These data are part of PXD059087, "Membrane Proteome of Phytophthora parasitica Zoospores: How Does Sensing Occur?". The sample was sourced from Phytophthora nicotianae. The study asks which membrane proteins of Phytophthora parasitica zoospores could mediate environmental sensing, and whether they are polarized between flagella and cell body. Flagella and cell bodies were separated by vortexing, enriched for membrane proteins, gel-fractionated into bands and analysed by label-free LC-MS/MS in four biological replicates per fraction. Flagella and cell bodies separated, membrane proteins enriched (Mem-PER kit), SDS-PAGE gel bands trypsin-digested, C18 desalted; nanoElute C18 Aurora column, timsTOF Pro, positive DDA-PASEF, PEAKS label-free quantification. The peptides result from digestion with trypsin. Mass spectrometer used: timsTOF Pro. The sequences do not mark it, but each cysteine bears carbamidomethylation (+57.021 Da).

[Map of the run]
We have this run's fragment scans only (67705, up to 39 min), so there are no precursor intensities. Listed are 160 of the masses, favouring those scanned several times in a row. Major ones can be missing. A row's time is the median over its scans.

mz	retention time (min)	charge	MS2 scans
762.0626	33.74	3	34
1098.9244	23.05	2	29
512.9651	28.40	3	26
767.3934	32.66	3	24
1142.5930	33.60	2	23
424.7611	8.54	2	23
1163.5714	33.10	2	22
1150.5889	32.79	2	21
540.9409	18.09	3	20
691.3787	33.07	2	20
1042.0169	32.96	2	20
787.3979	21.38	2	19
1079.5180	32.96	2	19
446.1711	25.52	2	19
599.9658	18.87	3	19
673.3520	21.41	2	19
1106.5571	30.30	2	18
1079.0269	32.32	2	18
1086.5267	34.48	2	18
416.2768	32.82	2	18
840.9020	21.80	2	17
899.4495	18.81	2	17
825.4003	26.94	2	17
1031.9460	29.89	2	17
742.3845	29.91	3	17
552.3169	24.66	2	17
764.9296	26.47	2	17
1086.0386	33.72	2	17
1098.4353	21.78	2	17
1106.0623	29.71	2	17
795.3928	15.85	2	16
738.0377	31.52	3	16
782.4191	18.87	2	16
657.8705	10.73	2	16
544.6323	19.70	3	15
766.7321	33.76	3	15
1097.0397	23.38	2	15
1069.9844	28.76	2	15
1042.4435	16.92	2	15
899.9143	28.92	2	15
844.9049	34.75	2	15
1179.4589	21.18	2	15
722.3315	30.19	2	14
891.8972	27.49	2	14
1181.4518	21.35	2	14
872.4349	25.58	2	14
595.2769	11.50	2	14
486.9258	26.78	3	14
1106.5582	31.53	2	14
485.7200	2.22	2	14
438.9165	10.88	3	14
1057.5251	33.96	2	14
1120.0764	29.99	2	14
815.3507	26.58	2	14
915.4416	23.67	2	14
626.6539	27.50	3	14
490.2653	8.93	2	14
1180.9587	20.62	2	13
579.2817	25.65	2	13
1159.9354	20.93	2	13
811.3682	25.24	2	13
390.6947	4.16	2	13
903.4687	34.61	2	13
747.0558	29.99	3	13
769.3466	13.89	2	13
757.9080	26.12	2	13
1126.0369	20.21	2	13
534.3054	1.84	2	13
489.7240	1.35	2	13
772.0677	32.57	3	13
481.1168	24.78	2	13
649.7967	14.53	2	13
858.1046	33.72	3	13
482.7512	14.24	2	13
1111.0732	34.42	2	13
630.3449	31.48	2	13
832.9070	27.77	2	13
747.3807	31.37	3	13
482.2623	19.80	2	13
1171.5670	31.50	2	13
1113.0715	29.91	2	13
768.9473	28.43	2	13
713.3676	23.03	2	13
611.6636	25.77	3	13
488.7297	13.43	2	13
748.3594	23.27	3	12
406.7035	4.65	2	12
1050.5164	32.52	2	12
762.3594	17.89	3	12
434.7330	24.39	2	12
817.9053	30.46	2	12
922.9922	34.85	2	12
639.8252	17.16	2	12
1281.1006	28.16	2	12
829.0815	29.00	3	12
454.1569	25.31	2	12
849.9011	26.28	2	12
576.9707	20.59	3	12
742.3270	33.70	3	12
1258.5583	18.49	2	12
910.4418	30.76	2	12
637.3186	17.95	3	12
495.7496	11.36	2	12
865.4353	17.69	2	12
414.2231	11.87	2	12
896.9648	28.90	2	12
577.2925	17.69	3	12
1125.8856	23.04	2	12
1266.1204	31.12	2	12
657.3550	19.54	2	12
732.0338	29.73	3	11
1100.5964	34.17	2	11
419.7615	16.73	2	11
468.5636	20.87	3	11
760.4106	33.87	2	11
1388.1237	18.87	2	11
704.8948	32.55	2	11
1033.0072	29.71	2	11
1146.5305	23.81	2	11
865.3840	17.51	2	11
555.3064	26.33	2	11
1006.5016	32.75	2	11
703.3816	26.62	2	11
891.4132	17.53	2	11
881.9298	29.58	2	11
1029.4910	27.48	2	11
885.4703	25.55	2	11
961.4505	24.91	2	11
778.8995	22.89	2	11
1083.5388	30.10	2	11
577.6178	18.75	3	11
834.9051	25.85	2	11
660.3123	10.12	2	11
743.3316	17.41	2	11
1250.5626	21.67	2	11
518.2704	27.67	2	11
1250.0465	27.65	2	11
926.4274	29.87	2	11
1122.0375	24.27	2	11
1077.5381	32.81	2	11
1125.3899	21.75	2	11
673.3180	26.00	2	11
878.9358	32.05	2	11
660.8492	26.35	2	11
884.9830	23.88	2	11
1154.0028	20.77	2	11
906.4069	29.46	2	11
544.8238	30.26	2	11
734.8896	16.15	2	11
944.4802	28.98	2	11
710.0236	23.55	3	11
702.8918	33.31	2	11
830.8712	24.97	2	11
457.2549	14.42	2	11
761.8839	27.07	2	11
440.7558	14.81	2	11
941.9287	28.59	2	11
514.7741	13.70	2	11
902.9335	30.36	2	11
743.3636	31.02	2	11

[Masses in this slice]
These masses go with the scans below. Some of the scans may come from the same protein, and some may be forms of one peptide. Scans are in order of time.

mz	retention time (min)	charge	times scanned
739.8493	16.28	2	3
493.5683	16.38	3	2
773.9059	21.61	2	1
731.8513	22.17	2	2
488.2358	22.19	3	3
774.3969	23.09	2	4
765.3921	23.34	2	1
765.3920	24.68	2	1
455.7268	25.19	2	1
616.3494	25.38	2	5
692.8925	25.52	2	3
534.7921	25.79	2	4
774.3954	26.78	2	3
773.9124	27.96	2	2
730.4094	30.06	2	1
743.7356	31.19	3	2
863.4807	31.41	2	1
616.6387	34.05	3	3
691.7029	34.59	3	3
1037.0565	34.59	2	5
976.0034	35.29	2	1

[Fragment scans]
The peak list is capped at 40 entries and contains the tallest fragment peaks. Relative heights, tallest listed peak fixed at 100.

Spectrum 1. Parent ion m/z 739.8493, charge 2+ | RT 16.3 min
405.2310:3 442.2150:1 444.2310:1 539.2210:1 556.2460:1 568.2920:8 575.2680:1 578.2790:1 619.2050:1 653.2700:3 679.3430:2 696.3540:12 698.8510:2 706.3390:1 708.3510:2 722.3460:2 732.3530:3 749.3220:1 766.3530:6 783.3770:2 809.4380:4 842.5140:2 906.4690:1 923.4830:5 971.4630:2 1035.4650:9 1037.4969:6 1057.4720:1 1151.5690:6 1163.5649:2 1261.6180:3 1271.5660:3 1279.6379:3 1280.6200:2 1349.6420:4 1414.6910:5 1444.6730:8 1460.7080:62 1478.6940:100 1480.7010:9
Annotated peaks: 1035.4650 [y9] | 1163.5649 [y10] | 1349.6420 [y11] | 444.2310 [b3] | 971.4630 [y9-CH4SO]
Interpretation: EWKPDM[Oxidation]TLDEAK
Estimated probability: 90%
Source protein: Proteasome subunit beta (L914_03546, W2JLM1)

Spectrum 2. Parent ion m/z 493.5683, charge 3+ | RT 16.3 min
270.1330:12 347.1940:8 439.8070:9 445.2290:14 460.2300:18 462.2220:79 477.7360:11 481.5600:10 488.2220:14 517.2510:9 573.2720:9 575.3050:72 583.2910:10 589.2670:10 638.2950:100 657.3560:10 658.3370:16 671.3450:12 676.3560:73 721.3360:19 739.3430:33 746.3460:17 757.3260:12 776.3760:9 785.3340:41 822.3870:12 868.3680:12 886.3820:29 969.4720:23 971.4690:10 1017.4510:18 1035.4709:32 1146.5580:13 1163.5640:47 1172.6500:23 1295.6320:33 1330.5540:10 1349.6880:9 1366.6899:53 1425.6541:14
Annotated peaks: 347.1940 [y3] | 462.2220 [y4] | 575.3050 [y5] | 676.3560 [y6] | 1035.4709 [y9] | 1163.5640 [y10] | 658.3370 [y6-H2O] | 971.4690 [y9-CH4SO] | 638.2950 [b5-H2O] | 739.3430 [b6-CH4SO] | 785.3340 [b6-H2O] | 886.3820 [b7-H2O] | 488.2220 [internal KPDM[Oxidation]]
Interpretation: EWKPDM[Oxidation]TLDEAK
Estimated probability: 99%
Source protein: Proteasome subunit beta (L914_03546, W2JLM1)

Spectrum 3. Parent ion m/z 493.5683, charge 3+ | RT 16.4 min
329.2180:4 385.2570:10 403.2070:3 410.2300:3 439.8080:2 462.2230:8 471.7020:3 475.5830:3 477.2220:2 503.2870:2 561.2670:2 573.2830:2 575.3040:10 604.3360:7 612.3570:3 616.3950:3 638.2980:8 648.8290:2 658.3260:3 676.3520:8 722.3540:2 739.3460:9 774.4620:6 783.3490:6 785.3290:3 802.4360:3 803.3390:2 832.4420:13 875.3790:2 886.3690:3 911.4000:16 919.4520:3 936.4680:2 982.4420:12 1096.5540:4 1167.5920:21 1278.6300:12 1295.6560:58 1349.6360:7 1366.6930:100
The same precursor as scan 2 and at about the same time. Shared peaks include scan 2's y4, y5 and y6.
Annotated peaks: 462.2230 [y4] | 575.3040 [y5] | 676.3520 [y6] | 1349.6360 [y11] | 803.3390 [b6] | 573.2830 [y10-H2O^2] | 638.2980 [b5-H2O] | 739.3460 [b6-CH4SO] | 785.3290 [b6-H2O] | 886.3690 [b7-H2O]
Interpretation: EWKPDM[Oxidation]TLDEAK
Estimated probability: 90%
Source protein: Proteasome subunit beta (L914_03546, W2JLM1)
Likely also present: IAQANYYRDPLR, charge 3, m/z 493.93; its peaks: 385.2570 [y3] | 1096.5540 [y8] | 1167.5920 [y9] | 1295.6560 [y10] | 1366.6930 [y11]

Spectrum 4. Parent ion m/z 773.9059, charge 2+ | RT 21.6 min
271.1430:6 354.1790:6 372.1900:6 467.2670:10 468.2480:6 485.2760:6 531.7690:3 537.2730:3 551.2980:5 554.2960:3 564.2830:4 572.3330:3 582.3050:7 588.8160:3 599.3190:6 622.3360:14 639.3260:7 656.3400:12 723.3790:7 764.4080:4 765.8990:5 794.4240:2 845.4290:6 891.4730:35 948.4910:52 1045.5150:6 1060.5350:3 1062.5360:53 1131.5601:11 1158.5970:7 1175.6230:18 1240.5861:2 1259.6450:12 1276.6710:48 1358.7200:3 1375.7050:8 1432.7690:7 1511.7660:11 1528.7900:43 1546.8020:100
Annotated peaks: 551.2980 [y4] | 622.3360 [y5] | 723.3790 [y6] | 794.4240 [y7] | 891.4730 [y8] | 948.4910 [y9] | 1062.5360 [y10] | 531.7690 [y10^2] | 1175.6230 [y11] | 1276.6710 [y12] | 1432.7690 [y14] | 271.1430 [b3] | 372.1900 [b4] | 485.2760 [b5] | 599.3190 [b6] | 656.3400 [b7] | 1045.5150 [y10-NH3] | 1158.5970 [y11-NH3] | 1259.6450 [y12-NH3] | 1358.7200 [y13-NH3] | 354.1790 [b4-H2O] | 467.2670 [b5-H2O] | 468.2480 [b5-NH3] | 1546.8020 [precursor]
Interpretation: NGVTLNGPATANYVR
Estimated probability: 99%
Source protein: Proteasome subunit beta (L914_03546, W2JLM1)

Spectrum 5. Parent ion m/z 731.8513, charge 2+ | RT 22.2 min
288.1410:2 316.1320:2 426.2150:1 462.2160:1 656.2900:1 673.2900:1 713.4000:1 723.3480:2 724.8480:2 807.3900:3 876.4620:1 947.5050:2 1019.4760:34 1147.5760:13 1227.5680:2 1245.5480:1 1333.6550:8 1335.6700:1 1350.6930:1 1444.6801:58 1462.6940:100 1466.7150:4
Compared with scan 2, this peptide measures about 16.00 Da lighter. Recurring here: that scan's y4. Moved by the same mass: scan 2's y9 to 1019.4760, y10 to 1147.5760.
Annotated peaks: 462.2160 [y4] | 807.3900 [y7] | 1019.4760 [y9] | 1147.5760 [y10] | 1333.6550 [y11] | 316.1320 [b2] | 1245.5480 [b10] | 426.2150 [b3-H2O] | 723.3480 [precursor-NH3^2] | 1462.6940 [precursor] | 673.2900 [internal PDMTLD]
Interpretation: EWKPDMTLDEAK
Estimated probability: 99%
Source protein: Proteasome subunit beta (L914_03546, W2JLM1)

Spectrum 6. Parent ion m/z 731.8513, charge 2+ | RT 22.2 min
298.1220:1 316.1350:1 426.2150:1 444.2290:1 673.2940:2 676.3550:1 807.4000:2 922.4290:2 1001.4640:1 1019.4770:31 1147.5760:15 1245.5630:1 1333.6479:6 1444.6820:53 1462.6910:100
The same precursor as scan 5 and at about the same time. Recurring here: scan 5's b2, b10, y7, y9, y10 and y11.
Annotated peaks: 676.3550 [y6] | 807.4000 [y7] | 922.4290 [y8] | 1019.4770 [y9] | 1147.5760 [y10] | 1333.6479 [y11] | 316.1350 [b2] | 444.2290 [b3] | 1001.4640 [b8] | 1245.5630 [b10] | 298.1220 [b2-H2O] | 426.2150 [b3-H2O] | 673.2940 [internal PDMTLD]
Interpretation: EWKPDMTLDEAK
Estimated probability: 99%
Source protein: Proteasome subunit beta (L914_03546, W2JLM1)

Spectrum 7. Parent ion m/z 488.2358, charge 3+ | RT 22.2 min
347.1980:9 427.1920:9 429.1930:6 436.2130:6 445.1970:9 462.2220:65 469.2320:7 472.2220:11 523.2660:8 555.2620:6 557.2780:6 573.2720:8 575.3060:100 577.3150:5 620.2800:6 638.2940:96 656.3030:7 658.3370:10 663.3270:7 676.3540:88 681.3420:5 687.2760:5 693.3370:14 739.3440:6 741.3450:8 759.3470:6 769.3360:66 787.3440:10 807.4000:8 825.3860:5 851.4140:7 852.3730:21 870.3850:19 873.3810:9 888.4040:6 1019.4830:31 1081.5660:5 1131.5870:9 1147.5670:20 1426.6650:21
Same neutral mass as scan 5, in a different charge state and at about the same time. The peaks in common include scan 5's y4, y7, y9 and y10.
Annotated peaks: 347.1980 [y3] | 462.2220 [y4] | 575.3060 [y5] | 676.3540 [y6] | 807.4000 [y7] | 1019.4830 [y9] | 1147.5670 [y10] | 656.3030 [b5] | 787.3440 [b6] | 888.4040 [b7] | 445.1970 [y4-NH3] | 658.3370 [y6-H2O] | 427.1920 [b3-NH3] | 523.2660 [b4-H2O] | 638.2940 [b5-H2O] | 769.3360 [b6-H2O] | 870.3850 [b7-H2O] | 472.2220 [internal KPDM]
Interpretation: EWKPDMTLDEAK
Estimated probability: 99%
Source protein: Proteasome subunit beta (L914_03546, W2JLM1)

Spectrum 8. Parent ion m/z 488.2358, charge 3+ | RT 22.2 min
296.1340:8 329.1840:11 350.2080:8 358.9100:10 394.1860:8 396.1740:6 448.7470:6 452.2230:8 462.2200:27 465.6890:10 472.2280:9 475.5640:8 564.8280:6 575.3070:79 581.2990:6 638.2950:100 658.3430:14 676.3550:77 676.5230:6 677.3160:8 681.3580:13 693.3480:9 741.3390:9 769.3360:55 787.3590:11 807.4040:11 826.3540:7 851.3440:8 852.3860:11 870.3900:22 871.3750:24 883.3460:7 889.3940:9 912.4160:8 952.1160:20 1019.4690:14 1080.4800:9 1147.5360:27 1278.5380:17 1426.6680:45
Same precursor as scan 7 and at about the same time. Recurring here: that scan's b6, y4, y5, y6, y7 and y9.
Annotated peaks: 462.2200 [y4] | 575.3070 [y5] | 676.3550 [y6] | 807.4040 [y7] | 1019.4690 [y9] | 787.3590 [b6] | 329.1840 [y3-H2O] | 658.3430 [y6-H2O] | 638.2950 [b5-H2O] | 769.3360 [b6-H2O] | 870.3900 [b7-H2O] | 871.3750 [b7-NH3] | 472.2280 [internal KPDM]
Interpretation: EWKPDMTLDEAK
Estimated probability: 90%
Source protein: Proteasome subunit beta (L914_03546, W2JLM1)

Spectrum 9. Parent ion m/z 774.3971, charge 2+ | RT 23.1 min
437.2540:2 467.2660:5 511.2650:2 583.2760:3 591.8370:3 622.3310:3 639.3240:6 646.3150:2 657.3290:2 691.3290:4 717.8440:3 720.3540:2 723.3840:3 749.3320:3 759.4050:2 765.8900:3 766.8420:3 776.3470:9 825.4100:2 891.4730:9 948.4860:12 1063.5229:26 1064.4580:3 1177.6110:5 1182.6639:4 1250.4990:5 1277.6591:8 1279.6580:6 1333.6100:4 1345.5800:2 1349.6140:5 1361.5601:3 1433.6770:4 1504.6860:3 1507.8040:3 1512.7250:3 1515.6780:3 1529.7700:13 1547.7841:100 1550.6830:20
Against scan 4, this peptide measures about 0.98 Da heavier. The peaks in common include that scan's y5, y6, y8 and y9. Moved by the same mass: that scan's b7 to 657.3290, y10 to 1063.5229, y12 to 1277.6591.
Annotated peaks: 437.2540 [y3] | 622.3310 [y5] | 723.3840 [y6] | 891.4730 [y8] | 948.4860 [y9] | 1063.5229 [y10] | 1277.6591 [y12] | 639.3240 [y12^2] | 657.3290 [b7] | 825.4100 [b9] | 467.2660 [b5-H2O] | 583.2760 [b6-NH3] | 765.8900 [precursor-NH3^2] | 1547.7841 [precursor]
Interpretation: NGVTLN[Deamidated]GPATANYVR
Estimated probability: 99%
Source protein: Proteasome subunit beta (L914_03546, W2JLM1)

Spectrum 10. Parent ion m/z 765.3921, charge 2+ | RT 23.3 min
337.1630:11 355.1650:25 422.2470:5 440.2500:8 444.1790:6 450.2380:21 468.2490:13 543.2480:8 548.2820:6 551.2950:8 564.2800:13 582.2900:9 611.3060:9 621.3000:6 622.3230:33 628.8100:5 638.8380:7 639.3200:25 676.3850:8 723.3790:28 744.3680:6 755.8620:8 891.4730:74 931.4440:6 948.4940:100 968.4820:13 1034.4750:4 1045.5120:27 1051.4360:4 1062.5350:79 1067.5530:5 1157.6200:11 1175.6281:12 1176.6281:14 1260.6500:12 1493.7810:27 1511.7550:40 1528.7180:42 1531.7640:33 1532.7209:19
Relative to scan 4, this peptide measures about 17.03 Da lighter. Recurring here: scan 4's y4, y5, y6, y8, y9, y10 and y11. Shifted by that mass: scan 4's b4 to 355.1650, b5 to 468.2490, b6 to 582.2900, b7 to 639.3200.
Annotated peaks: 551.2950 [y4] | 622.3230 [y5] | 723.3790 [y6] | 891.4730 [y8] | 948.4940 [y9] | 1062.5350 [y10] | 1175.6281 [y11] | 638.8380 [y12^2] | 355.1650 [b4] | 468.2490 [b5] | 582.2900 [b6] | 639.3200 [b7] | 1045.5120 [y10-NH3] | 1157.6200 [y11-H2O] | 450.2380 [b5-H2O] | 564.2800 [b6-H2O] | 621.3000 [b7-H2O] | 440.2500 [a5] | 1176.6281 [y11 13C]
Interpretation: N[Ammonia-loss]GVTLNGPATANYVR
Estimated probability: 70%
Source protein: Proteasome subunit beta (L914_03546, W2JLM1), if the peptide is right

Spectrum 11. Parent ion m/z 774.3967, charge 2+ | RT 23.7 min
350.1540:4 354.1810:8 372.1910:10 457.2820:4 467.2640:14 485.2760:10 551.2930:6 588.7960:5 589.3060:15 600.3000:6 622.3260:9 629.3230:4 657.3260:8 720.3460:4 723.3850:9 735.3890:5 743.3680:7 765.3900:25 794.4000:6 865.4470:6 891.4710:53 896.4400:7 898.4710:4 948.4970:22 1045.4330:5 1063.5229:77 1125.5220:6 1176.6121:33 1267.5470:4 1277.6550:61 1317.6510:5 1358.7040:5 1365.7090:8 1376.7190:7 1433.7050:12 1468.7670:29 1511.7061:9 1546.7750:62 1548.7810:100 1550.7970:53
Same precursor as scan 9. Shared peaks include scan 9's b7, y5, y6, y8, y9, y10 and y12.
Annotated peaks: 551.2930 [y4] | 622.3260 [y5] | 723.3850 [y6] | 891.4710 [y8] | 948.4970 [y9] | 1063.5229 [y10] | 1176.6121 [y11] | 588.7960 [y11^2] | 1277.6550 [y12] | 1376.7190 [y13] | 372.1910 [b4] | 485.2760 [b5] | 600.3000 [b6] | 657.3260 [b7] | 1358.7040 [y13-H2O] | 354.1810 [b4-H2O] | 467.2640 [b5-H2O] | 457.2820 [a5] | 765.3900 [precursor-H2O^2]
Interpretation: NGVTLN[Deamidated]GPATANYVR
Estimated probability: 99%
Source protein: Proteasome subunit beta (L914_03546, W2JLM1)

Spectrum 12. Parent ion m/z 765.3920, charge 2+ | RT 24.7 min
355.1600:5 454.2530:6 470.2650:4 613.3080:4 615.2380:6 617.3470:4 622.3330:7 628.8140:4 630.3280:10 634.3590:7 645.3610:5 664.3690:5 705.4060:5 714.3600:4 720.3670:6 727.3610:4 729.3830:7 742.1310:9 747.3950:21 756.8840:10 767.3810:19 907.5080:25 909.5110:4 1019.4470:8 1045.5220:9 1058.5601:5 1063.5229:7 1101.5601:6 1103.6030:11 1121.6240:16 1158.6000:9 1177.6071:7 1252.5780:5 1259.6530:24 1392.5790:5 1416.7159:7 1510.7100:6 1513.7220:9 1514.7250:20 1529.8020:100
Annotated peaks: 622.3330 [y5] | 1045.5220 [y10] | 1158.6000 [y11] | 1259.6530 [y12] | 630.3280 [y12^2] | 355.1600 [b4-NH3] | 756.8840 [precursor-NH3^2]
Interpretation: NGVTLN[Ammonia-loss]GPATANYVR
Estimated probability: 35%
Source protein: Proteasome subunit beta (L914_03546, W2JLM1), if the peptide is right

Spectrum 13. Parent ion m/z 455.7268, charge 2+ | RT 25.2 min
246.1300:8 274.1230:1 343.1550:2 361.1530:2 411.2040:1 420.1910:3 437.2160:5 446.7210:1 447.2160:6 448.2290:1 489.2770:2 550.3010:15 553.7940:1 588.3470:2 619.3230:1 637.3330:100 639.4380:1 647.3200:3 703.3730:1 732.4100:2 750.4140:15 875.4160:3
Annotated peaks: 437.2160 [y3] | 550.3010 [y4] | 637.3330 [y5] | 750.4140 [y6] | 274.1230 [b2] | 361.1530 [b3] | 420.1910 [y3-NH3] | 619.3230 [y5-H2O] | 732.4100 [y6-H2O] | 246.1300 [a2] | 446.7210 [precursor-H2O^2] | 447.2160 [precursor-NH3^2]
Interpretation: CLSIFDR
Estimated probability: 99%
Source protein: Proteasome subunit beta (L914_03546, W2JLM1)

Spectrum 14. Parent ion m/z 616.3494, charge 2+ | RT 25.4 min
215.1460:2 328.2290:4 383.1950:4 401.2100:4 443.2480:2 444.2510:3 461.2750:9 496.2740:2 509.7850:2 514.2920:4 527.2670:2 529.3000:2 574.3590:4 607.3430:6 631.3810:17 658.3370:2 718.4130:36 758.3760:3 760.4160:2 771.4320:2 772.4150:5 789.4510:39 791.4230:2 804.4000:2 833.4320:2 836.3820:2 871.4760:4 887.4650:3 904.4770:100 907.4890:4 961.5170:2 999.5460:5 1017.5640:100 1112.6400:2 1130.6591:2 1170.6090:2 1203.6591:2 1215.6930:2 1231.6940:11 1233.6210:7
Annotated peaks: 461.2750 [y4] | 574.3590 [y5] | 631.3810 [y6] | 718.4130 [y7] | 789.4510 [y8] | 904.4770 [y9] | 1017.5640 [y10] | 1130.6591 [y11] | 328.2290 [b3] | 443.2480 [b4] | 514.2920 [b5] | 658.3370 [b7] | 771.4320 [b8] | 444.2510 [y4-NH3] | 772.4150 [y8-NH3] | 999.5460 [y10-H2O] | 1112.6400 [y11-H2O] | 496.2740 [b5-H2O] | 607.3430 [precursor-H2O^2] | 1231.6940 [precursor]
Interpretation: TLIDASGISQVK
Estimated probability: 99%
Source protein: Proteasome subunit beta (L914_03546, W2JLM1)

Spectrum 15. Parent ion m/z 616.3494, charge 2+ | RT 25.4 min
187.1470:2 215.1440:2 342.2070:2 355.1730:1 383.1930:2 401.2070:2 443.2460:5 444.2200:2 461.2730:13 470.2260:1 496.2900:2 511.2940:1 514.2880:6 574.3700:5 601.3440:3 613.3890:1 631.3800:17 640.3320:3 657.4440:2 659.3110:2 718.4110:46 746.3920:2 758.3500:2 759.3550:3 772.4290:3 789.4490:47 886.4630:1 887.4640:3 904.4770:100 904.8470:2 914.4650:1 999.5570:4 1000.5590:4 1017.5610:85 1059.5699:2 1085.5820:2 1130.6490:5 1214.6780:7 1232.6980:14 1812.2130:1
Same precursor as scan 14 and at about the same time. The peaks in common include that scan's b5, y4, y6, y7, y8, y9, y10 and y11.
Annotated peaks: 461.2730 [y4] | 631.3800 [y6] | 718.4110 [y7] | 789.4490 [y8] | 904.4770 [y9] | 1017.5610 [y10] | 1130.6490 [y11] | 514.2880 [b5] | 1085.5820 [b11] | 772.4290 [y8-NH3] | 886.4630 [y9-H2O] | 999.5570 [y10-H2O] | 640.3320 [b7-H2O] | 187.1470 [a2] | 1000.5590 [y10-H2O 13C]
Interpretation: TLIDASGISQVK
Estimated probability: 99%
Source protein: Proteasome subunit beta (L914_03546, W2JLM1)

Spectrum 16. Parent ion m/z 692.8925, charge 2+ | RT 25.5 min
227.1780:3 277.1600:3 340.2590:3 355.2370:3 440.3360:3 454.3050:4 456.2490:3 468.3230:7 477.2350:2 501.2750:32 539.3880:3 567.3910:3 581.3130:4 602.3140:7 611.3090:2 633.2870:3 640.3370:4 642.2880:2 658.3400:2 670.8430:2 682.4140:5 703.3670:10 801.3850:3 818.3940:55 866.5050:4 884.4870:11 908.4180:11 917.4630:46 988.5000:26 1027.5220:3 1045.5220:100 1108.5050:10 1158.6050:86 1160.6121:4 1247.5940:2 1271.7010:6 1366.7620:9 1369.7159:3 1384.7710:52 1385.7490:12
Annotated peaks: 501.2750 [y4] | 602.3140 [y5] | 703.3670 [y6] | 818.3940 [y7] | 917.4630 [y8] | 988.5000 [y9] | 1045.5220 [y10] | 1158.6050 [y11] | 1271.7010 [y12] | 227.1780 [b2] | 340.2590 [b3] | 468.3230 [b5] | 567.3910 [b6] | 682.4140 [b7] | 1027.5220 [y10-H2O] | 866.5050 [b9-H2O] | 1384.7710 [precursor] | 355.2370 [internal LIGA]
Interpretation: LLIGAVDTTPEQK
Estimated probability: 99%
Source protein: Proteasome subunit beta (L914_03546, W2JLM1)

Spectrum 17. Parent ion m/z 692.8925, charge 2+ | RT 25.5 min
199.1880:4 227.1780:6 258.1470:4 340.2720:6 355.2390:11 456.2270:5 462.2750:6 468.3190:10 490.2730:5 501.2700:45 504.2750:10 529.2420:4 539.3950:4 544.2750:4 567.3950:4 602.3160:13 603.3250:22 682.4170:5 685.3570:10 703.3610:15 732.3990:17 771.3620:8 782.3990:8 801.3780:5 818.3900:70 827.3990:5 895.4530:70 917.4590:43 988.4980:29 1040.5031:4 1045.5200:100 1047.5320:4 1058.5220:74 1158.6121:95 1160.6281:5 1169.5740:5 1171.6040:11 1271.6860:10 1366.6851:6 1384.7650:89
Same precursor as scan 16 and at about the same time. Recurring here: scan 16's y5, y6, y7, y8, y9, y10, y11 and y12.
Annotated peaks: 501.2700 [y4] | 602.3160 [y5] | 703.3610 [y6] | 818.3900 [y7] | 917.4590 [y8] | 988.4980 [y9] | 1045.5200 [y10] | 1158.6121 [y11] | 1271.6860 [y12] | 227.1780 [b2] | 468.3190 [b5] | 567.3950 [b6] | 682.4170 [b7] | 258.1470 [y2-NH3] | 685.3570 [y6-H2O] | 539.3950 [a6] | 1384.7650 [precursor]
Interpretation: LLIGAVDTTPEQK
Estimated probability: 99%
Source protein: Proteasome subunit beta (L914_03546, W2JLM1)

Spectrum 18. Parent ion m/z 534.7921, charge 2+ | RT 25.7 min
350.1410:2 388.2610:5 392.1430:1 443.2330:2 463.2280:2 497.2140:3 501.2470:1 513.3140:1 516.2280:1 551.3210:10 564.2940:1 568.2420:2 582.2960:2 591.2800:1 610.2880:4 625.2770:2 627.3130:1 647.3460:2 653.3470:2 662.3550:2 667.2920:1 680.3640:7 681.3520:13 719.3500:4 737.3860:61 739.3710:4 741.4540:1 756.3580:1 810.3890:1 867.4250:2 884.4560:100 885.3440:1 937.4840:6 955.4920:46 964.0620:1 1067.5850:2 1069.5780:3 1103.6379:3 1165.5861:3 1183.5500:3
Annotated peaks: 388.2610 [y3] | 551.3210 [y4] | 680.3640 [y5] | 737.3860 [y6] | 884.4560 [y7] | 955.4920 [y8] | 662.3550 [y5-H2O] | 867.4250 [y7-NH3] | 937.4840 [y8-H2O]
Interpretation: LAFGEYIQK
Estimated probability: 99%
Source protein: Proteasome subunit beta (L914_03546, W2JLM1)

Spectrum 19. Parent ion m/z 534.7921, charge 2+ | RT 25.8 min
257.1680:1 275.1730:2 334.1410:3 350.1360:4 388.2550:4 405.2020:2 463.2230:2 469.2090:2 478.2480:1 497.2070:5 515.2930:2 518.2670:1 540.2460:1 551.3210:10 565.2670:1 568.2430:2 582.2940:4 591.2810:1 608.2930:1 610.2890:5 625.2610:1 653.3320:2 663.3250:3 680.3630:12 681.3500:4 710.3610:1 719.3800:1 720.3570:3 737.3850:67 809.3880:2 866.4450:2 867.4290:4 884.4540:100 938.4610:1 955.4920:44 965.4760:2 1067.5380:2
The same precursor as scan 18 and at about the same time. Recurring here: that scan's y3, y4, y5, y6, y7 and y8.
Annotated peaks: 275.1730 [y2] | 388.2550 [y3] | 551.3210 [y4] | 680.3630 [y5] | 737.3850 [y6] | 884.4540 [y7] | 955.4920 [y8] | 478.2480 [y8^2] | 518.2670 [b5] | 719.3800 [y6-H2O] | 720.3570 [y6-NH3] | 866.4450 [y7-H2O] | 867.4290 [y7-NH3] | 938.4610 [y8-NH3] | 334.1410 [internal FGE] | 350.1360 [internal GEY] | 463.2230 [internal GEYI] | 497.2070 [internal FGEY]
Interpretation: LAFGEYIQK
Estimated probability: 99%
Source protein: Proteasome subunit beta (L914_03546, W2JLM1)

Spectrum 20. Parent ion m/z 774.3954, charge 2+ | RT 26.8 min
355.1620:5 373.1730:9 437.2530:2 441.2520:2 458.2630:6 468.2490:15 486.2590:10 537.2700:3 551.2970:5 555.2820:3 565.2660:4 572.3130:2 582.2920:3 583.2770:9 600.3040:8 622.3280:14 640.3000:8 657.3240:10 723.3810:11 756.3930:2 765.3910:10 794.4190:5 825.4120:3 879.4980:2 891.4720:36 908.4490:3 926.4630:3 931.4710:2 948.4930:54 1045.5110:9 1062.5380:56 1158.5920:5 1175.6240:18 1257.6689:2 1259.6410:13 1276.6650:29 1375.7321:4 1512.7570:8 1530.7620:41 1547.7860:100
Same precursor as scan 11, but 3 min later. A modification may sit on another residue here, which would move the fragments between the two sites. The peaks in common include that scan's b6, b7, y4, y5, y6, y8 and y9.
Annotated peaks: 437.2530 [y3] | 551.2970 [y4] | 622.3280 [y5] | 723.3810 [y6] | 794.4190 [y7] | 891.4720 [y8] | 948.4930 [y9] | 1062.5380 [y10] | 1175.6240 [y11] | 1276.6650 [y12] | 1375.7321 [y13] | 373.1730 [b4] | 486.2590 [b5] | 600.3040 [b6] | 657.3240 [b7] | 825.4120 [b9] | 926.4630 [b10] | 931.4710 [y9-NH3] | 1045.5110 [y10-NH3] | 1158.5920 [y11-NH3] | 1259.6410 [y12-NH3] | 355.1620 [b4-H2O] | 468.2490 [b5-H2O] | 582.2920 [b6-H2O] | 583.2770 [b6-NH3] | 640.3000 [b7-NH3] | 908.4490 [b10-H2O] | 458.2630 [a5] | 765.3910 [precursor-H2O^2] | 1547.7860 [precursor]
Interpretation: N[Deamidated]GVTLNGPATANYVR
Estimated probability: 95%
Source protein: Proteasome subunit beta (L914_03546, W2JLM1)

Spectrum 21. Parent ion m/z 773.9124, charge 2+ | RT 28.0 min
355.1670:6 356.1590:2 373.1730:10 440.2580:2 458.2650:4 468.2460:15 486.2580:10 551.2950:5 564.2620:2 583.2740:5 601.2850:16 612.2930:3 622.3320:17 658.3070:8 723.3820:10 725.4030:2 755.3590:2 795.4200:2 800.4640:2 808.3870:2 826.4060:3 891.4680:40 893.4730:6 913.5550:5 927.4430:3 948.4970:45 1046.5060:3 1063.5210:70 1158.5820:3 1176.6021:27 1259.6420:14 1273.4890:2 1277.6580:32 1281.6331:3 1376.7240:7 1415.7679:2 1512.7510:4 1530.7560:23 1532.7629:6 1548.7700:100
Same precursor as scan 4, but 6 min later. The peaks in common include scan 4's y4, y5, y6, y8 and y9.
Annotated peaks: 551.2950 [y4] | 622.3320 [y5] | 723.3820 [y6] | 891.4680 [y8] | 948.4970 [y9] | 1158.5820 [y11-NH3] | 1259.6420 [y12-NH3] | 355.1670 [b4-NH3] | 468.2460 [b5-NH3]
Interpretation: NGVTLNGPATANYVR
Estimated probability: 90%
Source protein: Proteasome subunit beta (L914_03546, W2JLM1)

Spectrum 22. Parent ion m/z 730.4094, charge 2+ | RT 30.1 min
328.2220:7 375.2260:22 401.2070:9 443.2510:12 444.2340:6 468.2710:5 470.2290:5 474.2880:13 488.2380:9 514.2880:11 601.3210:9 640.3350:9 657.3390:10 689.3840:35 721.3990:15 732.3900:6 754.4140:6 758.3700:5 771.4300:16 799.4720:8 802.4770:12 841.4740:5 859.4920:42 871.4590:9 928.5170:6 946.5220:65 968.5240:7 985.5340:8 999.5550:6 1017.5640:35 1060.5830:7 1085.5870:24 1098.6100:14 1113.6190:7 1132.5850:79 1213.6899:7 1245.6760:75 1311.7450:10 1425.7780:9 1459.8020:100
Compared with scan 14, this peptide measures about 228.12 Da heavier. The peaks in common include that scan's b3, b4, b5 and b8. Shifted by that mass: scan 14's y4 to 689.3840 (y6 here), y5 to 802.4770 (y7 here), y6 to 859.4920 (y8 here), y7 to 946.5220 (y9 here), y8 to 1017.5640 (y10 here).
Annotated peaks: 375.2260 [y3] | 474.2880 [y4] | 689.3840 [y6] | 802.4770 [y7] | 859.4920 [y8] | 946.5220 [y9] | 1017.5640 [y10] | 1132.5850 [y11] | 1245.6760 [y12] | 328.2220 [b3] | 443.2510 [b4] | 514.2880 [b5] | 601.3210 [b6] | 771.4300 [b8] | 1085.5870 [b11] | 1213.6899 [b12] | 841.4740 [y8-H2O] | 928.5170 [y9-H2O] | 999.5550 [y10-H2O] | 640.3350 [b7-H2O] | 968.5240 [b10-H2O] | 721.3990 [precursor-H2O^2] | 1459.8020 [precursor]
Interpretation: TLIDASGISQVKVE
Estimated probability: 99%
Source protein: Proteasome subunit beta (L914_03546, W2JLM1)

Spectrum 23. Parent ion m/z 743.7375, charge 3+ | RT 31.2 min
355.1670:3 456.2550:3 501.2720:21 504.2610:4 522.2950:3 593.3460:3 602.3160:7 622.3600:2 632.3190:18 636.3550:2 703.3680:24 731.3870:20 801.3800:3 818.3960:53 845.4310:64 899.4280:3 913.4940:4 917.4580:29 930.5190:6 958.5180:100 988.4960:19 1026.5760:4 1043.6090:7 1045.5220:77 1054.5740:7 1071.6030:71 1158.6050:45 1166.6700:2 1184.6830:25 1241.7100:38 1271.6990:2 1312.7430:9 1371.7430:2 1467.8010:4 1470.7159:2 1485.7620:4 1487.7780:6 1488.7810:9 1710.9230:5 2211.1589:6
Compared with scan 16, the neutral mass is about 844.42 Da heavier. The peaks in common include that scan's y5, y6, y7, y8, y9, y10, y11 and y12. Shifted by that mass: that scan's b2 to 1071.6030 (b9 here), b3 to 1184.6830 (b10 here), b5 to 1312.7430 (b12 here).
Annotated peaks: 501.2720 [y4] | 602.3160 [y5] | 703.3680 [y6] | 818.3960 [y7] | 917.4580 [y8] | 988.4960 [y9] | 1045.5220 [y10] | 1158.6050 [y11] | 1271.6990 [y12] | 636.3550 [y12^2] | 504.2610 [b4] | 632.3190 [b5] | 731.3870 [b6] | 845.4310 [b7] | 958.5180 [b8] | 1071.6030 [b9] | 1184.6830 [b10] | 1241.7100 [b11] | 1312.7430 [b12] | 913.4940 [b17^2] | 1054.5740 [b9-NH3] | 1166.6700 [b10-H2O] | 1710.9230 [b16-H2O] | 930.5190 [a8] | 1043.6090 [a9]
Interpretation: RSPYQVNLLIGAVDTTPEQK
Estimated probability: 99%
Source protein: Proteasome subunit beta (L914_03546, W2JLM1)

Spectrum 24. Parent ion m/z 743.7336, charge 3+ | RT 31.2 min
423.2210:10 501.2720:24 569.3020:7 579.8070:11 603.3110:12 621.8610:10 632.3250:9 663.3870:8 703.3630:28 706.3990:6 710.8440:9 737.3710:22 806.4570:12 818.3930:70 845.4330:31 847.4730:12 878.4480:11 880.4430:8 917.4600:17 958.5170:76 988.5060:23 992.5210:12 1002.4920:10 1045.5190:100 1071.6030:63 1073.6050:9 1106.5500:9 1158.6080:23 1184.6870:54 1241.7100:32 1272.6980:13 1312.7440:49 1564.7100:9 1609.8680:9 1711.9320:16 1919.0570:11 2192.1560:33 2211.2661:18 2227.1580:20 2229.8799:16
The same precursor as scan 23 and at about the same time. Shared peaks include that scan's b12, y4, y6, y7, y8, y9, y10 and y11.
Annotated peaks: 501.2720 [y4] | 703.3630 [y6] | 818.3930 [y7] | 917.4600 [y8] | 988.5060 [y9] | 1045.5190 [y10] | 1158.6080 [y11] | 579.8070 [y11^2] | 632.3250 [b5] | 845.4330 [b7] | 423.2210 [b7^2] | 958.5170 [b8] | 1071.6030 [b9] | 1184.6870 [b10] | 1241.7100 [b11] | 1312.7440 [b12] | 1609.8680 [b15-H2O] | 1711.9320 [b16-NH3]
Interpretation: RSPYQVNLLIGAVDTTPEQK
Estimated probability: 99%
Source protein: Proteasome subunit beta (L914_03546, W2JLM1)

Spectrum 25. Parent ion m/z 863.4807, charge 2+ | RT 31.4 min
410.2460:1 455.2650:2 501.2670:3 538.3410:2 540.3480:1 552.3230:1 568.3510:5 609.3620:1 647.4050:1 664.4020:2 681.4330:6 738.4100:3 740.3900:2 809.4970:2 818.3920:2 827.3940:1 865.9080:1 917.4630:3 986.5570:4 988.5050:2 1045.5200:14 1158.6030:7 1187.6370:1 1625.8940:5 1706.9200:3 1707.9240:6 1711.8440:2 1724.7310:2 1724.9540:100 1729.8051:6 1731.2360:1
Against scan 16, the neutral mass is about 341.18 Da heavier. Shared peaks include scan 16's y4, y7, y8, y9, y10 and y11. Shifted by that mass: that scan's b2 to 568.3510 (b5 here), b3 to 681.4330 (b6 here), b5 to 809.4970 (b8 here).
Annotated peaks: 501.2670 [y4] | 818.3920 [y7] | 917.4630 [y8] | 988.5050 [y9] | 1045.5200 [y10] | 1158.6030 [y11] | 455.2650 [b4] | 568.3510 [b5] | 681.4330 [b6] | 809.4970 [b8] | 664.4020 [b6-NH3]
Interpretation: QVNLLIGAVDTTPEQK
Estimated probability: 90%
Source protein: Proteasome subunit beta (L914_03546, W2JLM1)

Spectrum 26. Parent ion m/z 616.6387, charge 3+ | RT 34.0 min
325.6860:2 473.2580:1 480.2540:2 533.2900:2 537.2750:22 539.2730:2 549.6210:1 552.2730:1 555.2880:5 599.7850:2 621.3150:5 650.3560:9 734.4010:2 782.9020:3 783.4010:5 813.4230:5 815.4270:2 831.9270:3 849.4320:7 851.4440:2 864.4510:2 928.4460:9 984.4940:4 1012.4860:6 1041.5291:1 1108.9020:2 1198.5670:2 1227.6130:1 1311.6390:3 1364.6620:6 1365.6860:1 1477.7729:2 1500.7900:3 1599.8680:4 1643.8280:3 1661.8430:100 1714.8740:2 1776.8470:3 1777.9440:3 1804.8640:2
Annotated peaks: 480.2540 [y4] | 537.2750 [y5] | 650.3560 [y6] | 325.6860 [y6^2] | 813.4230 [y7] | 928.4460 [y8] | 1041.5291 [y9] | 1227.6130 [y10] | 1364.6620 [y11] | 1477.7729 [y12] | 782.9020 [y13^2] | 1661.8430 [y14] | 1776.8470 [y15] | 621.3150 [b6] | 1198.5670 [b10] | 599.7850 [b10^2] | 1311.6390 [b11] | 864.4510 [y8-CH4SO] | 1500.7900 [y13-CH4SO] | 1643.8280 [y14-H2O] | 734.4010 [internal PSLHWI] | 783.4010 [y13^2 13C]
Interpretation: ADPSLHWIDYLGSM[Oxidation]VK
Estimated probability: 99%
Source protein: Proteasome subunit beta (L914_03546, W2JLM1)

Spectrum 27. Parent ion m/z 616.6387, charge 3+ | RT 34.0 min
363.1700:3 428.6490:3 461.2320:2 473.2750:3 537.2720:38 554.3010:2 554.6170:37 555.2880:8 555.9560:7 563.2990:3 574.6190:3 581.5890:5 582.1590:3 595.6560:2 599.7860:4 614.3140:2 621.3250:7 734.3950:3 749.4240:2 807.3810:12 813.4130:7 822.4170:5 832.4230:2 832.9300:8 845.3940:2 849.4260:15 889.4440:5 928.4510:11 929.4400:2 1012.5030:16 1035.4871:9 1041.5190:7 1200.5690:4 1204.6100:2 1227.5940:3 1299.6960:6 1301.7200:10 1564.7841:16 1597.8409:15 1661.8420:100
The same precursor as scan 26 and at about the same time. The peaks in common include that scan's b10^2, y5, y7, y8, y9, y10 and y14.
Annotated peaks: 537.2720 [y5] | 813.4130 [y7] | 928.4510 [y8] | 1041.5190 [y9] | 1227.5940 [y10] | 614.3140 [y10^2] | 1564.7841 [y13] | 1661.8420 [y14] | 554.6170 [y14^3] | 807.3810 [b7] | 1035.4871 [b9] | 599.7860 [b10^2] | 473.2750 [y5-CH4SO] | 749.4240 [y7-CH4SO] | 1597.8409 [y14-CH4SO] | 822.4170 [y14-H2O^2]
Interpretation: ADPSLHWIDYLGSM[Oxidation]VK
Estimated probability: 99%
Source protein: Proteasome subunit beta (L914_03546, W2JLM1)

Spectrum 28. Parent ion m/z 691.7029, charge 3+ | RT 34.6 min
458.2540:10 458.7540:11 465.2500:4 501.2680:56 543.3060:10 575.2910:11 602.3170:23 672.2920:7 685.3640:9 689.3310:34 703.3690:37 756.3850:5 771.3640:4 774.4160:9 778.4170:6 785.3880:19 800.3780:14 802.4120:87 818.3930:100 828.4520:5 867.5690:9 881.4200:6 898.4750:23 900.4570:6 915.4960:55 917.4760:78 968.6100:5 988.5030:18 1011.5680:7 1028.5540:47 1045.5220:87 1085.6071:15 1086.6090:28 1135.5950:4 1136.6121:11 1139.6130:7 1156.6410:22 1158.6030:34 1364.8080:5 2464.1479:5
Relative to scan 24, the neutral mass is about 156.09 Da lighter. Shared peaks include scan 24's y4, y6, y7, y9, y10 and y11. Shifted by that mass: that scan's b7 to 689.3310 (b6 here), b8 to 802.4120 (b7 here), b9 to 915.4960 (b8 here), b11 to 1085.6071 (b10 here), b12 to 1156.6410 (b11 here).
Annotated peaks: 501.2680 [y4] | 602.3170 [y5] | 703.3690 [y6] | 818.3930 [y7] | 988.5030 [y9] | 1045.5220 [y10] | 1158.6030 [y11] | 575.2910 [b5] | 689.3310 [b6] | 802.4120 [b7] | 915.4960 [b8] | 1085.6071 [b10] | 1156.6410 [b11] | 685.3640 [y6-H2O] | 800.3780 [y7-H2O] | 672.2920 [b6-NH3] | 785.3880 [b7-NH3] | 898.4750 [b8-NH3] | 1011.5680 [b9-NH3] | 1139.6130 [b11-NH3] | 774.4160 [a7]
Interpretation: SPYQVNLLIGAVDTTPEQK
Estimated probability: 99%
Source protein: Proteasome subunit beta (L914_03546, W2JLM1)

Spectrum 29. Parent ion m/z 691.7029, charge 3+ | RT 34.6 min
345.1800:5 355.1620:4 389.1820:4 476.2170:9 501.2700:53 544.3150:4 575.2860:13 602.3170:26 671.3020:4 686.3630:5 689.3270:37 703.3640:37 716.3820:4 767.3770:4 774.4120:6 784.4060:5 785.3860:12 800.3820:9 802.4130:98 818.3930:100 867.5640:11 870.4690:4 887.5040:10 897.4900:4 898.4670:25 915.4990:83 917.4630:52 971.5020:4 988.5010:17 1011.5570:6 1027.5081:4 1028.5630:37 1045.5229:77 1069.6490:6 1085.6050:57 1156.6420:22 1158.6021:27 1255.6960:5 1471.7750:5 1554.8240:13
The same precursor as scan 28 and at about the same time. Shared peaks include that scan's b11, y4, y5, y6, y7, y9, y10 and y11.
Annotated peaks: 501.2700 [y4] | 602.3170 [y5] | 703.3640 [y6] | 818.3930 [y7] | 917.4630 [y8] | 988.5010 [y9] | 1045.5229 [y10] | 1158.6021 [y11] | 476.2170 [b4] | 575.2860 [b5] | 689.3270 [b6] | 802.4130 [b7] | 915.4990 [b8] | 1085.6050 [b10] | 1156.6420 [b11] | 1471.7750 [b14] | 800.3820 [y7-H2O] | 1027.5081 [y10-H2O] | 784.4060 [b7-H2O] | 785.3860 [b7-NH3] | 897.4900 [b8-H2O] | 898.4670 [b8-NH3] | 1011.5570 [b9-NH3] | 1554.8240 [b15-H2O] | 887.5040 [a8] | 355.1620 [internal PEQ] | 389.1820 [internal PYQ]
Interpretation: SPYQVNLLIGAVDTTPEQK
Estimated probability: 99%
Source protein: Proteasome subunit beta (L914_03546, W2JLM1)

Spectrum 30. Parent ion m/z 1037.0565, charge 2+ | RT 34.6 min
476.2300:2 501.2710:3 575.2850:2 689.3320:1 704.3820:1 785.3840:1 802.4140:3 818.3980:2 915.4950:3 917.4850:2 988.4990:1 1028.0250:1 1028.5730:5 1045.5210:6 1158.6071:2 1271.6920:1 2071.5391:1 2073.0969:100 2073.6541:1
Same neutral mass as scan 28, in a different charge state and at about the same time. Shared peaks include scan 28's b6, b7, b8, y4, y7, y9, y10 and y11.
Annotated peaks: 501.2710 [y4] | 818.3980 [y7] | 988.4990 [y9] | 1045.5210 [y10] | 1158.6071 [y11] | 1271.6920 [y12] | 575.2850 [b5] | 689.3320 [b6] | 802.4140 [b7] | 915.4950 [b8] | 785.3840 [b7-NH3] | 2073.0969 [precursor]
Interpretation: SPYQVNLLIGAVDTTPEQK
Estimated probability: 90%
Source protein: Proteasome subunit beta (L914_03546, W2JLM1)

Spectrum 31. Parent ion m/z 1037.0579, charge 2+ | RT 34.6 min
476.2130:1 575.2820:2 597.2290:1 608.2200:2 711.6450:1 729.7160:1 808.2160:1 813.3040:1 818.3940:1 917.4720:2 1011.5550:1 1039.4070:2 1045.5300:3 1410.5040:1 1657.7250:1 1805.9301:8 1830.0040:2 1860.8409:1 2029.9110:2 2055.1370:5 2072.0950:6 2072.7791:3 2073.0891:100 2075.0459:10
Same precursor as scan 30 and at about the same time. Recurring here: that scan's b5, y7 and y10.
Annotated peaks: 818.3940 [y7] | 917.4720 [y8] | 1045.5300 [y10] | 476.2130 [b4] | 575.2820 [b5] | 1011.5550 [b9-NH3] | 2073.0891 [precursor]
Interpretation: SPYQVNLLIGAVDTTPEQK
Estimated probability: 90%
Source protein: Proteasome subunit beta (L914_03546, W2JLM1)

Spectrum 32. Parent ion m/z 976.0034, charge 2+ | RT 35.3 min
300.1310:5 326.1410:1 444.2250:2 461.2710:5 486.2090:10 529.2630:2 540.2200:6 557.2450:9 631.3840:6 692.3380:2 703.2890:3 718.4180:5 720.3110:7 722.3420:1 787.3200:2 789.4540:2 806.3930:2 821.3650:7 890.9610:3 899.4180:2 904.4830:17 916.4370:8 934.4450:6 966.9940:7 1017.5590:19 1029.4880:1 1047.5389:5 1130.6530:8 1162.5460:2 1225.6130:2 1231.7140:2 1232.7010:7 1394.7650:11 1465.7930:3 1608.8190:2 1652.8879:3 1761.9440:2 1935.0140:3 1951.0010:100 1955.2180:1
Compared with scan 14, this peptide measures about 719.31 Da heavier. Shared peaks include scan 14's y4, y6, y7, y8, y9, y10 and y11. Moved by the same mass: that scan's b3 to 1047.5389 (b9 here), b4 to 1162.5460 (b10 here).
Annotated peaks: 461.2710 [y4] | 631.3840 [y6] | 718.4180 [y7] | 789.4540 [y8] | 904.4830 [y9] | 1017.5590 [y10] | 1130.6530 [y11] | 1394.7650 [y13] | 1465.7930 [y14] | 300.1310 [b3] | 486.2090 [b4] | 557.2450 [b5] | 720.3110 [b6] | 821.3650 [b7] | 934.4450 [b8] | 1047.5389 [b9] | 1162.5460 [b10] | 444.2250 [y9-NH3^2] | 1761.9440 [y16-H2O] | 540.2200 [b5-NH3] | 703.2890 [b6-NH3] | 916.4370 [b8-H2O] | 966.9940 [precursor-H2O^2] | 1951.0010 [precursor]
Interpretation: NGQWAYTLIDASGISQVK
Estimated probability: 99%
Source protein: Proteasome subunit beta (L914_03546, W2JLM1)

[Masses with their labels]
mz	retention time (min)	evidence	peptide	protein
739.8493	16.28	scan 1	EWKPDM[Oxidation]TLDEAK	Proteasome subunit beta (W2JLM1)
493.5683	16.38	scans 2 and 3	EWKPDM[Oxidation]TLDEAK	Proteasome subunit beta (W2JLM1)
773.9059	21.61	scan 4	NGVTLNGPATANYVR	Proteasome subunit beta (W2JLM1)
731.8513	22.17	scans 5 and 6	EWKPDMTLDEAK	Proteasome subunit beta (W2JLM1)
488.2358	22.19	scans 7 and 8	EWKPDMTLDEAK	Proteasome subunit beta (W2JLM1)
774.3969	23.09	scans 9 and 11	NGVTLN[Deamidated]GPATANYVR	Proteasome subunit beta (W2JLM1)
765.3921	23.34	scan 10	N[Ammonia-loss]GVTLNGPATANYVR (uncertain)	Proteasome subunit beta (W2JLM1), if the peptide is right
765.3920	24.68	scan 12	NGVTLN[Ammonia-loss]GPATANYVR (only a guess)	Proteasome subunit beta (W2JLM1), if the peptide is right
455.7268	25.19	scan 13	CLSIFDR	Proteasome subunit beta (W2JLM1)
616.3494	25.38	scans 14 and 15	TLIDASGISQVK	Proteasome subunit beta (W2JLM1)
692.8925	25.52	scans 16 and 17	LLIGAVDTTPEQK	Proteasome subunit beta (W2JLM1)
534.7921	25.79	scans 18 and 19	LAFGEYIQK	Proteasome subunit beta (W2JLM1)
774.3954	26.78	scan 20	N[Deamidated]GVTLNGPATANYVR	Proteasome subunit beta (W2JLM1)
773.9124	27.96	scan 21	NGVTLNGPATANYVR	Proteasome subunit beta (W2JLM1)
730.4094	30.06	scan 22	TLIDASGISQVKVE	Proteasome subunit beta (W2JLM1)
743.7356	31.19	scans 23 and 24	RSPYQVNLLIGAVDTTPEQK	Proteasome subunit beta (W2JLM1)
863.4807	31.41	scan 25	QVNLLIGAVDTTPEQK	Proteasome subunit beta (W2JLM1)
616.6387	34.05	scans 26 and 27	ADPSLHWIDYLGSM[Oxidation]VK	Proteasome subunit beta (W2JLM1)
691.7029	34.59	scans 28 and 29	SPYQVNLLIGAVDTTPEQK	Proteasome subunit beta (W2JLM1)
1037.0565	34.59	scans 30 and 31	SPYQVNLLIGAVDTTPEQK	Proteasome subunit beta (W2JLM1)
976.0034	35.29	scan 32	NGQWAYTLIDASGISQVK	Proteasome subunit beta (W2JLM1)

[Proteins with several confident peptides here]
- Scans 1, 2, 3, 4, 5, 6, 7, 8, 9, 11, 13, 14, 15, 16, 17, 18, 19, 20, 21, 22, 23, 24, 25, 26, 27, 28, 29, 30, 31 and 32: 12 peptides of Proteasome subunit beta (L914_03546, W2JLM1). These scans cover residues 54-62, 71-85, 94-129, 142-160 and 178-197 of its 197 residues. Scans 10 and 12 may belong here too.